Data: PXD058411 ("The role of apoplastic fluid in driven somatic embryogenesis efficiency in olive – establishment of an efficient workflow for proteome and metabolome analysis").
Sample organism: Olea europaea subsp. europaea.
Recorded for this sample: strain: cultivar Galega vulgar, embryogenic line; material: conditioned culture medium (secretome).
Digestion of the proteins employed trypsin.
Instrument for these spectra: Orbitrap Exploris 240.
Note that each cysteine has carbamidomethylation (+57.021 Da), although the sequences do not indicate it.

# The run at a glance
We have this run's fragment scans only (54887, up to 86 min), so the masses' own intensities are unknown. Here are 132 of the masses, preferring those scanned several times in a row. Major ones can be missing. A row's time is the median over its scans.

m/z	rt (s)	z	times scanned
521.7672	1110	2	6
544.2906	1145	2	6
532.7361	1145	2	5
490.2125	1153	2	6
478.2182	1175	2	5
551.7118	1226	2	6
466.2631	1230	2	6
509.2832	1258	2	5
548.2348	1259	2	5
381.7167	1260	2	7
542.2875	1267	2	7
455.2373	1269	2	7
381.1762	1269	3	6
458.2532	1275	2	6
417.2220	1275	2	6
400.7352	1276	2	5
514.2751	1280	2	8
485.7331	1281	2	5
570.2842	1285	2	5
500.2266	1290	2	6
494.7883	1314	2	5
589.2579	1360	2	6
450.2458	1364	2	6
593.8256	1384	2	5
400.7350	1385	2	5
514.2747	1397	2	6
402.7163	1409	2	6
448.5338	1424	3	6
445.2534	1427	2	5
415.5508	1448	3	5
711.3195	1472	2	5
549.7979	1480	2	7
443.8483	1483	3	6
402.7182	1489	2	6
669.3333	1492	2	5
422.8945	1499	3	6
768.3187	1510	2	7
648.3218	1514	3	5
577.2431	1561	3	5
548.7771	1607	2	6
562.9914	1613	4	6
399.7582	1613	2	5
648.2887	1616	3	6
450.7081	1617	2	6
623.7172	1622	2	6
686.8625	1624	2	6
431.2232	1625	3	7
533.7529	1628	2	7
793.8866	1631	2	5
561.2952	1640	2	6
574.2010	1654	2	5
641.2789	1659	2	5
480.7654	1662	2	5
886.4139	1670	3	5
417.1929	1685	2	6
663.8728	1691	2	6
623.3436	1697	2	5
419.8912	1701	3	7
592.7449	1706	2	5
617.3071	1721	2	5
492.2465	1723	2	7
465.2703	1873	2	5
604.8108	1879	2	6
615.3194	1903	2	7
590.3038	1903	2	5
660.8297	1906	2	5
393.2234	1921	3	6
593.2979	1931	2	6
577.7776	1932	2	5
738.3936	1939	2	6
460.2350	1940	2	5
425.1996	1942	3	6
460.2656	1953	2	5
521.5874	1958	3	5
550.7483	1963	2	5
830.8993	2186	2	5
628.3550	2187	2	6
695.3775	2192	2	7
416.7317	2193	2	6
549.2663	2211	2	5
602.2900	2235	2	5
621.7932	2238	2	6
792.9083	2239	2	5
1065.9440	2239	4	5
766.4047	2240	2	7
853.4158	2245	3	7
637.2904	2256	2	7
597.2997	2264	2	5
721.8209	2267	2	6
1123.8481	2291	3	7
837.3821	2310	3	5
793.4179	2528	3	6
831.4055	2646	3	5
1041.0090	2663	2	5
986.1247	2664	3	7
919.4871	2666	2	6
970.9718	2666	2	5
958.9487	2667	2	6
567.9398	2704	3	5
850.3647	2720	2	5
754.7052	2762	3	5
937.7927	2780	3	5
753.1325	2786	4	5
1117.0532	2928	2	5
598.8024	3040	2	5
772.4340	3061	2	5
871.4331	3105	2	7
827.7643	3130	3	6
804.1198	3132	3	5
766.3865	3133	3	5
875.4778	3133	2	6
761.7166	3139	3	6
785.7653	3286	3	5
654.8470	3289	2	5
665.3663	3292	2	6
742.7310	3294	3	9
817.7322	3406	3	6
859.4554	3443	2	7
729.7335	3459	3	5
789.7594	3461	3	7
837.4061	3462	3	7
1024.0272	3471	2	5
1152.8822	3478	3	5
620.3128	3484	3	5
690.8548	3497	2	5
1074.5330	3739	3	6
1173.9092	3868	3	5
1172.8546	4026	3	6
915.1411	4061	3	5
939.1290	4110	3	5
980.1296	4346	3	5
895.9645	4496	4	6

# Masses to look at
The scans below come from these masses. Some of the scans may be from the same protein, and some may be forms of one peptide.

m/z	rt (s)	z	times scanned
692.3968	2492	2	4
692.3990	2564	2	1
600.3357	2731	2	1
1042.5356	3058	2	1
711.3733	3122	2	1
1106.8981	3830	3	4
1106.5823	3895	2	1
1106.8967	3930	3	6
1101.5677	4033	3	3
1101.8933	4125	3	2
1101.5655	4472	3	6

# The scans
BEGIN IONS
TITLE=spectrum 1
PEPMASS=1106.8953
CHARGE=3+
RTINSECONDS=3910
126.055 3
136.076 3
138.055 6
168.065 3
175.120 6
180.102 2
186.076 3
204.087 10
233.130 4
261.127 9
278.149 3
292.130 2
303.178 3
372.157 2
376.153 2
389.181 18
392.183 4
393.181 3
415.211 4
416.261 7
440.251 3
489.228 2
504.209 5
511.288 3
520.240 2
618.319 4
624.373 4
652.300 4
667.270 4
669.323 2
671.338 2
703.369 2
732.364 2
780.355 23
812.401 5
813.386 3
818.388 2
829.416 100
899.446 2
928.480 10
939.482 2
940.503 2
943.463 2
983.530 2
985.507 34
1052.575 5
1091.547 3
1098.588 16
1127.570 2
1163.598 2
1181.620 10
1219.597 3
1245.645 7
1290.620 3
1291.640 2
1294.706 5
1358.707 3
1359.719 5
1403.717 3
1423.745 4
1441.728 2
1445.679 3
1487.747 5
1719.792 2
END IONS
Peak identities: 175.120 is y1 +R, 303.178 is y2 +Q, 416.261 is y3 +L, 618.319 is y5 +SD, 732.364 is y6 +N, 829.416 is y7 +P, 415.211 is y7²⁺, 928.480 is y8 +V, 985.507 is y9 +G, 1098.588 is y10 +L, 1358.707 is y12 +LM(+15.99), 1487.747 is y13 +E, 392.183 is b3 +IYD, 489.228 is b4 +P, 652.300 is b5 +Y, 780.355 is b6 +Q, 1091.547 is b9 +PTL, 1219.597 is b10 +Q, 1290.620 is b11 +A, 1403.717 is b12 +L, 812.401 is y7-NH3, 1181.620 is y11-CH4SO, 1294.706 is y12-CH4SO, 671.338 is y12-NH3²⁺, 1423.745 is y13-CH4SO, 233.130 is int. LM(+15.99)-CO, 261.127 is int. LM(+15.99), 292.130 is int. YQ, 389.181 is int. PYQ, 440.251 is int. QPTL, 504.209 is int. DPYQ, 511.288 is int. PTLQA, 624.373 is int. PTLQAL, 136.076 is imm(Y), 1359.719 is y12 M+1
Call: IYDPYQPTLQALGGSNIELM(+15.99)LGVPNSDLQR
Est. probability: 99%

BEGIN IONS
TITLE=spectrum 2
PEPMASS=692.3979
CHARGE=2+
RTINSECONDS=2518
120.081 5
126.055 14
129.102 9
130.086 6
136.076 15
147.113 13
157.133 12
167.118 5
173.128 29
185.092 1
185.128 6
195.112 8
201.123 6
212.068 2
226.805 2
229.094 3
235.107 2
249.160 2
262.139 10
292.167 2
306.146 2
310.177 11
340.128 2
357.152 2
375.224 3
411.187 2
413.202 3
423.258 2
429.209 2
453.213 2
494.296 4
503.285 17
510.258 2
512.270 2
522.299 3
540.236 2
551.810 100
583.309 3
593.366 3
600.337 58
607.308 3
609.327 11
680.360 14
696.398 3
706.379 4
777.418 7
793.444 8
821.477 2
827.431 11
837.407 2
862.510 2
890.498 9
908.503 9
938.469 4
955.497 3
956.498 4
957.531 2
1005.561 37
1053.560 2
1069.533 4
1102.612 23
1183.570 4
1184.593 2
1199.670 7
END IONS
Peak identities: 147.113 is y1 +K, 310.177 is y2 +Y, 423.258 is y3 +L, 494.296 is y4 +A, 593.366 is y5 +V, 821.477 is y7 +EV, 908.503 is y8 +S, 1005.561 is y9 +P, 503.285 is y9²⁺, 1102.612 is y10 +P, 551.810 is y10²⁺, 1199.670 is y11 +P, 600.337 is y11²⁺, 185.128 is b2 +AL, 890.498 is b9, 129.102 is y1-H2O, 130.086 is y1-NH3, 292.167 is y2-H2O, 167.118 is b2-H2O, 157.133 is a2, 185.092 is int. PS, 195.112 is int. PP, 411.187 is int. PPSE, 413.202 is int. PSEV, 510.258 is int. PPSEV, 512.270 is int. PSEVV, 583.309 is int. PSEVVA, 607.308 is int. PPPSEV, 609.327 is int. PPSEVV, 136.076 is imm(Y)
Call: ALPPPSEVVALYK
Est. probability: 99%

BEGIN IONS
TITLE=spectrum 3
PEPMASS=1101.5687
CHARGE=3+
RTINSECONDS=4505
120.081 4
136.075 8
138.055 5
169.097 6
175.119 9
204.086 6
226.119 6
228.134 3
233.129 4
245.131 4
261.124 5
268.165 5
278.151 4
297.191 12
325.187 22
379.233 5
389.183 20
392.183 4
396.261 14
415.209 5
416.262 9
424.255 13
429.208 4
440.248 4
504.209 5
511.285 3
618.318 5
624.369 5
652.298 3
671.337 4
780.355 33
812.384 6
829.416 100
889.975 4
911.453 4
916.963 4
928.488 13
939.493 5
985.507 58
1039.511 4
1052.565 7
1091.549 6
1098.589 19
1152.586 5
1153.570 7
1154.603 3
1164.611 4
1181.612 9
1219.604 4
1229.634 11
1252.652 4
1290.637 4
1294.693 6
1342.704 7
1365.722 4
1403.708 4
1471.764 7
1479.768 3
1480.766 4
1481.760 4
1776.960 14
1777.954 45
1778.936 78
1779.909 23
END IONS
Compared with scan 1, this peptide measures about 15.98 Da lighter. The peaks in common include that scan's y1, y3, y5, y7, y7²⁺, y8, y9 and y10. Moved by the same mass: scan 1's y12 to 1342.704, y13 to 1471.764.
Peak identities: 175.119 is y1 +R, 416.262 is y3 +LQ, 618.318 is y5 +SD, 829.416 is y7 +PN, 415.209 is y7²⁺, 928.488 is y8 +V, 985.507 is y9 +G, 1098.589 is y10 +L, 1229.634 is y11 +M, 1342.704 is y12 +L, 1471.764 is y13 +E, 392.183 is b3 +IYD, 652.298 is b5 +PY, 780.355 is b6 +Q, 1091.549 is b9 +PTL, 1219.604 is b10 +Q, 1290.637 is b11 +A, 1403.708 is b12 +L, 812.384 is y7-NH3, 911.453 is y8-NH3, 1154.603 is y22-NH3²⁺, 226.119 is int. QP, 228.134 is int. NI, 233.129 is int. PY-CO, 245.131 is int. LM, 261.124 is int. PY, 389.183 is int. PYQ, 440.248 is int. QPTL, 504.209 is int. DPYQ, 511.285 is int. PTLQA, 624.369 is int. PTLQAL, 136.075 is imm(Y)
Call: IYDPYQPTLQALGGSNIELMLGVPNSDLQR
Est. probability: 99%

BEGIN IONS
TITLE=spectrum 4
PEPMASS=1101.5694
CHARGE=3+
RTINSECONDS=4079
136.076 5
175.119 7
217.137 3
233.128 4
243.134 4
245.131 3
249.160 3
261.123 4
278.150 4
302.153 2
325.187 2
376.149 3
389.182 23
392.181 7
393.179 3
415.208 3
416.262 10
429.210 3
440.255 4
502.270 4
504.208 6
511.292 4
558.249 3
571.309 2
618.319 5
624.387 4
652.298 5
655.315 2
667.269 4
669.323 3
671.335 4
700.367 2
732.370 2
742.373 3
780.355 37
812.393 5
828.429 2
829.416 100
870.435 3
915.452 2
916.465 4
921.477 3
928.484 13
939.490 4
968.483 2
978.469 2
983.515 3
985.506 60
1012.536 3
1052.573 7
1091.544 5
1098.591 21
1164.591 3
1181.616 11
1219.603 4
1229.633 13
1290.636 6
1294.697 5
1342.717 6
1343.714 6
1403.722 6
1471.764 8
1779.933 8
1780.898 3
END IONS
Same precursor as scan 3, but 7 min earlier. The peaks in common include that scan's y7, y7²⁺, y8, y9, y10, y11, y12 and y13.
Peak identities: 175.119 is y1 +R, 416.262 is y3 +LQ, 618.319 is y5 +SD, 732.370 is y6 +N, 829.416 is y7 +P, 415.208 is y7²⁺, 928.484 is y8 +V, 985.506 is y9 +G, 1098.591 is y10 +L, 1229.633 is y11 +M, 1342.717 is y12 +L, 1471.764 is y13 +E, 392.181 is b3 +IYD, 652.298 is b5 +PY, 780.355 is b6 +Q, 1091.544 is b9 +PTL, 1219.603 is b10 +Q, 1290.636 is b11 +A, 1403.722 is b12 +L, 812.393 is y7-NH3, 968.483 is y9-NH3, 249.160 is a2, 217.137 is int. LM-CO, 233.128 is int. PY-CO, 243.134 is int. IE, 245.131 is int. LM, 261.123 is int. PY, 302.153 is int. MLG, 376.149 is int. YDP, 389.182 is int. PYQ, 504.208 is int. DPYQ, 511.292 is int. PTLQA, 700.367 is int. PYQPTL, 136.076 is imm(Y), 1343.714 is y12 M+1
Call: IYDPYQPTLQALGGSNIELMLGVPNSDLQR
Est. probability: 99%

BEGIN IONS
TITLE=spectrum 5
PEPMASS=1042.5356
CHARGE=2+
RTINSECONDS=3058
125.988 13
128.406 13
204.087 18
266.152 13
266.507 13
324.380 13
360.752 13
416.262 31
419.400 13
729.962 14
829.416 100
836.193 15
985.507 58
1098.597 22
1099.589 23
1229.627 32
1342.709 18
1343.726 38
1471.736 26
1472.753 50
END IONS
Relative to scan 3, this peptide measures about 1218.63 Da lighter. Shared peaks include that scan's y3, y7, y9, y10, y11, y12 and y13.
Peak identities: 416.262 is y3 +LQR, 829.416 is y7, 985.507 is y9 +GV, 1098.597 is y10 +L, 1229.627 is y11 +M, 1342.709 is y12 +L, 1471.736 is y13 +E, 1099.589 is b11
Call: ALGGSNIELMLGVPNSDLQR
Est. probability: 90%

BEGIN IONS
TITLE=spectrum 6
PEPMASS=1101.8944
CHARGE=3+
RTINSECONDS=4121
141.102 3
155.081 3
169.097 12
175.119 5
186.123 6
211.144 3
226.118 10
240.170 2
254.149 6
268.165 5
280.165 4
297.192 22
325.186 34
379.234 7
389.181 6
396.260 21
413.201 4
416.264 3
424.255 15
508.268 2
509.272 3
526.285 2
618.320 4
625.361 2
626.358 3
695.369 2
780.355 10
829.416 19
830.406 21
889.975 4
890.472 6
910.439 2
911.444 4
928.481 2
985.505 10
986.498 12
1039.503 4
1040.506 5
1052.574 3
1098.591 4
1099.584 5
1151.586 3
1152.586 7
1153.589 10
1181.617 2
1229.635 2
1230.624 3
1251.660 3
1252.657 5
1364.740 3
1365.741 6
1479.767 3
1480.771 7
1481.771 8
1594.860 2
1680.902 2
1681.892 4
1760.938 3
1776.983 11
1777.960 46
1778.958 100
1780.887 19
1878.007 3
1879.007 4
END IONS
Relative to scan 4, the neutral mass is about 0.97 Da heavier. The peaks in common include scan 4's b6, y1, y3 and y5. Shifted by that mass: scan 4's y7 to 830.406, y9 to 986.498, y10 to 1099.584, y11 to 1230.624.
Peak identities: 175.119 is y1 +R, 416.264 is y3 +LQ, 618.320 is y5 +SD, 830.406 is y7 +PN(+0.98), 986.498 is y9 +GV, 1099.584 is y10 +L, 1230.624 is y11 +M, 780.355 is b6
Call: IYDPYQPTLQALGGSNIELMLGVPN(+0.98)SDLQR
Est. probability: 50%
Alternative assignments: IYDPYQPTLQALGGSNIELMLGVPNSDLQR via the M+1 peak - 15%; IYDPYQPTLQALGGSN(+0.98)IELMLGVPNSDLQR - 10%; something else - 25%

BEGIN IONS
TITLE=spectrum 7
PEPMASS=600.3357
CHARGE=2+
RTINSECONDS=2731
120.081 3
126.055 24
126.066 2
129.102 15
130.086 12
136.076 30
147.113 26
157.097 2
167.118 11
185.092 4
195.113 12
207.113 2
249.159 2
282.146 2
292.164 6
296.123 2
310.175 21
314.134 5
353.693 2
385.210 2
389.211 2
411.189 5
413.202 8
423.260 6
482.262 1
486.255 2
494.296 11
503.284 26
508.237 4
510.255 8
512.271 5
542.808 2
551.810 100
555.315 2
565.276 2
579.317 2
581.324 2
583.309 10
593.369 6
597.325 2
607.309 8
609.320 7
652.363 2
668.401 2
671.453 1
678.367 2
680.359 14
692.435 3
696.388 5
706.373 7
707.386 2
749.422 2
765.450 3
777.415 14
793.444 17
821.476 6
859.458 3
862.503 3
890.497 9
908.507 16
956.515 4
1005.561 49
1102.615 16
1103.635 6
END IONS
Relative to scan 2, this peptide measures about 184.12 Da lighter. Shared peaks include scan 2's y4, y5, y7, y8, y9, y9²⁺, y10 and y10²⁺. Moved by the same mass: scan 2's b9 to 706.373 (b7 here).
Peak identities: 147.113 is y1 +K, 310.175 is y2 +Y, 423.260 is y3 +L, 494.296 is y4 +A, 593.369 is y5 +V, 692.435 is y6 +V, 821.476 is y7 +E, 908.507 is y8 +S, 1005.561 is y9 +P, 503.284 is y9²⁺, 1102.615 is y10 +P, 551.810 is y10²⁺, 195.113 is b2 +PP, 292.164 is b3 +P, 508.237 is b5 +SE, 607.309 is b6 +V, 706.373 is b7 +V, 777.415 is b8 +A, 890.497 is b9 +L, 129.102 is y1-H2O, 130.086 is y1-NH3, 542.808 is y10-H2O²⁺, 167.118 is a2, 579.317 is a6, 749.422 is a8, 862.503 is a9, 157.097 is int. PS-CO, 185.092 is int. PS, 282.146 is int. PPS, 296.123 is int. PSE-H2O, 314.134 is int. PSE, 411.189 is int. PPSE, 413.202 is int. PSEV, 510.255 is int. PPSEV, 512.271 is int. PSEVV, 583.309 is int. PSEVVA, 609.320 is int. PPSEVV, 136.076 is imm(Y)
Call: PPPSEVVALYK
Est. probability: 99%

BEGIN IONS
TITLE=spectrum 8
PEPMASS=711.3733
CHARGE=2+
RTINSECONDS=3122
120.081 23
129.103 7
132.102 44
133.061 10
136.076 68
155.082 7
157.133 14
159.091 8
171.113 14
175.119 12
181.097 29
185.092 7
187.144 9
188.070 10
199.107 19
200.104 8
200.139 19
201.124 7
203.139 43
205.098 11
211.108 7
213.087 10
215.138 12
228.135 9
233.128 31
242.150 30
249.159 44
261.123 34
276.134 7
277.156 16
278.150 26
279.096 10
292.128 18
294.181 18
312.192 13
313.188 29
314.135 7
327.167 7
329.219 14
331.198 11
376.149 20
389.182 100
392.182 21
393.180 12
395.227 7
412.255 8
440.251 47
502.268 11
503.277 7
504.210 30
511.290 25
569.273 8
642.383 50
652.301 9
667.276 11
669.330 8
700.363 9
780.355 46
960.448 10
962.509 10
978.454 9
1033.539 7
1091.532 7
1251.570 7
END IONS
Relative to scan 3, this peptide measures about 1880.95 Da lighter. Recurring here: scan 3's b3, b5, b6 and b9.
Peak identities: 132.102 is y1 +L, 203.139 is y2 +A, 331.198 is y3 +Q, 642.383 is y6 +PTL, 277.156 is b2 +IY, 392.182 is b3 +D, 652.301 is b5 +PY, 780.355 is b6 +Q, 978.454 is b8 +PT, 1091.532 is b9 +L, 313.188 is y3-H2O, 960.448 is b8-H2O, 249.159 is a2, 294.181 is int. PTL-H2O, 312.192 is int. PTL, 327.167 is int. QPT, 376.149 is int. YDP, 389.182 is int. PYQ, 440.251 is int. QPTL, 504.210 is int. DPYQ, 511.290 is int. PTLQA, 700.363 is int. PYQPTL, 136.076 is imm(Y)
Call: IYDPYQPTLQAL
Est. probability: 99%

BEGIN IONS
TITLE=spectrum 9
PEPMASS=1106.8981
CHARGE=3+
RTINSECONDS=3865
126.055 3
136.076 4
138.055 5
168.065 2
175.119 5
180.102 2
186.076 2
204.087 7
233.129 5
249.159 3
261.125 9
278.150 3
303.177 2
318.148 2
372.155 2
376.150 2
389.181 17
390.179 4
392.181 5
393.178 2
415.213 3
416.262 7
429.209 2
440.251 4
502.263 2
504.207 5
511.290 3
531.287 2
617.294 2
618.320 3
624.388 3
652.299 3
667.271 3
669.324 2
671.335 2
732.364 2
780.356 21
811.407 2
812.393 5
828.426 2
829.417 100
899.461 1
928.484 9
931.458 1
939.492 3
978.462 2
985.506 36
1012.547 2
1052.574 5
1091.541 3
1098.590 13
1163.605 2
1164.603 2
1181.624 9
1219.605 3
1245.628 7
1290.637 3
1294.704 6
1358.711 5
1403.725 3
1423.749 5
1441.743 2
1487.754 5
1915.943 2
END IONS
Same precursor as scan 1. The peaks in common include that scan's y6, y7, y7²⁺, y8, y9, y10, y12 and y13.
Peak identities: 175.119 is y1 +R, 303.177 is y2 +Q, 416.262 is y3 +L, 531.287 is y4 +D, 618.320 is y5 +S, 732.364 is y6 +N, 829.417 is y7 +P, 415.213 is y7²⁺, 928.484 is y8 +V, 985.506 is y9 +G, 1098.590 is y10 +L, 1245.628 is y11 +M(+15.99), 1358.711 is y12 +L, 1487.754 is y13 +E, 1915.943 is y18, 392.181 is b3 +IYD, 652.299 is b5 +PY, 780.356 is b6 +Q, 978.462 is b8 +PT, 1091.541 is b9 +L, 1219.605 is b10 +Q, 1290.637 is b11 +A, 1403.725 is b12 +L, 811.407 is y7-H2O, 812.393 is y7-NH3, 1181.624 is y11-CH4SO, 1294.704 is y12-CH4SO, 1423.749 is y13-CH4SO, 249.159 is a2, 233.129 is int. PY-CO, 261.125 is int. PY, 318.148 is int. M(+15.99)LG, 376.150 is int. YDP, 389.181 is int. PYQ, 440.251 is int. QPTL, 504.207 is int. DPYQ, 511.290 is int. PTLQA, 136.076 is imm(Y)
Call: IYDPYQPTLQALGGSNIELM(+15.99)LGVPNSDLQR
Est. probability: 99%

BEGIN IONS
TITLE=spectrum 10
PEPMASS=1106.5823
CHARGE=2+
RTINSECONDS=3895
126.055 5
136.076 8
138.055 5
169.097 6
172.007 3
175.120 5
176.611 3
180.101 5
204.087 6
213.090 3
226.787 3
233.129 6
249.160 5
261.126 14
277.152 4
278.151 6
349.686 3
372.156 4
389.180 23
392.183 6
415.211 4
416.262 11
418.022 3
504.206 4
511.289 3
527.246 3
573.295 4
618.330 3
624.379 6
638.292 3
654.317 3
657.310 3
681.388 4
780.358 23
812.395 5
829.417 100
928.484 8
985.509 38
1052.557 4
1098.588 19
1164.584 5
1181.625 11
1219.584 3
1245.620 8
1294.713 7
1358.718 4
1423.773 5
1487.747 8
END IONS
Relative to scan 5, this peptide measures about 128.09 Da heavier. The peaks in common include that scan's y3, y7, y9 and y10.
Peak identities: 175.120 is y1 +R, 416.262 is y3 +LQ, 829.417 is y7, 928.484 is y8 +V, 985.509 is y9 +G, 1098.588 is y10 +L, 812.395 is y7-NH3, 527.246 is int. PNSDL
Call: QALGGSNIELMLGVPNSDLQR
Est. probability: 90%

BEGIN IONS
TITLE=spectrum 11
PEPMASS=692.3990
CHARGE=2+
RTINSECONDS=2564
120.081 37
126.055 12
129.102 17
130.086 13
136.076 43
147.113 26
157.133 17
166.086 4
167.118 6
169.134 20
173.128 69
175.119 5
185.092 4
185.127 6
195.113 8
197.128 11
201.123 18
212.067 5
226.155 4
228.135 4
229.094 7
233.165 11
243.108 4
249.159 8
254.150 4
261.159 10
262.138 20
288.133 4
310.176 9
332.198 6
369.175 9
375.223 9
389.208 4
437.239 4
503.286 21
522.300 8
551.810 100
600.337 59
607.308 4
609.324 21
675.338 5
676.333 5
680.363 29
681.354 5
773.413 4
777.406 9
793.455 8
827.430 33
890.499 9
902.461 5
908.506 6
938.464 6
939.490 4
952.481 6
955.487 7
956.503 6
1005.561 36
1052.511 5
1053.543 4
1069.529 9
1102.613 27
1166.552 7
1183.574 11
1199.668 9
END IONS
Same precursor as scan 2. Shared peaks include that scan's y2, y8, y9, y9²⁺, y10, y10²⁺, y11 and y11²⁺.
Peak identities: 147.113 is y1 +K, 310.176 is y2 +Y, 908.506 is y8, 1005.561 is y9 +P, 503.286 is y9²⁺, 1102.613 is y10 +P, 551.810 is y10²⁺, 1199.668 is y11 +P, 600.337 is y11²⁺, 185.127 is b2 +AL, 890.499 is b9, 129.102 is y1-H2O, 130.086 is y1-NH3, 167.118 is b2-H2O, 773.413 is b8-H2O, 157.133 is a2, 185.092 is int. PS, 195.113 is int. PP, 607.308 is int. PPPSEV, 609.324 is int. PPSEVV, 136.076 is imm(Y)
Call: ALPPPSEVVALYK
Est. probability: 99%

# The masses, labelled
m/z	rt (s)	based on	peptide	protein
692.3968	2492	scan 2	ALPPPSEVVALYK	Glucan endo-1,3-beta-glucosidase, acidic-like (A0A8S0T8E1)
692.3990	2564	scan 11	ALPPPSEVVALYK	Glucan endo-1,3-beta-glucosidase, acidic-like (A0A8S0T8E1)
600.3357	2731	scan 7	PPPSEVVALYK	Glucan endo-1,3-beta-glucosidase, acidic-like (A0A8S0T8E1)
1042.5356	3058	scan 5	ALGGSNIELMLGVPNSDLQR	Glucan endo-1,3-beta-glucosidase, acidic-like (A0A8S0T8E1)
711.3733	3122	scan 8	IYDPYQPTLQAL	Glucan endo-1,3-beta-glucosidase, acidic-like (A0A8S0T8E1)
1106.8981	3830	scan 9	IYDPYQPTLQALGGSNIELM(+15.99)LGVPNSDLQR	Glucan endo-1,3-beta-glucosidase, acidic-like (A0A8S0T8E1)
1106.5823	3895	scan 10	QALGGSNIELMLGVPNSDLQR	Glucan endo-1,3-beta-glucosidase, acidic-like (A0A8S0T8E1)
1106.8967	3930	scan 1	IYDPYQPTLQALGGSNIELM(+15.99)LGVPNSDLQR	Glucan endo-1,3-beta-glucosidase, acidic-like (A0A8S0T8E1)
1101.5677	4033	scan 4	IYDPYQPTLQALGGSNIELMLGVPNSDLQR	Glucan endo-1,3-beta-glucosidase, acidic-like (A0A8S0T8E1)
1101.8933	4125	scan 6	IYDPYQPTLQALGGSNIELMLGVPN(+0.98)SDLQR (uncertain)	Glucan endo-1,3-beta-glucosidase, acidic-like (A0A8S0T8E1), if the peptide is right
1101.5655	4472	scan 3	IYDPYQPTLQALGGSNIELMLGVPNSDLQR	Glucan endo-1,3-beta-glucosidase, acidic-like (A0A8S0T8E1)

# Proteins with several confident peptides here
- Scans 1, 2, 3, 4, 5, 7, 8, 9, 10 and 11: 6 peptides of Glucan endo-1,3-beta-glucosidase, acidic-like (OLEA9_A066957, A0A8S0T8E1). These scans cover residues 40-52 and 61-90 of its 343 residues. Scan 6 may belong here too.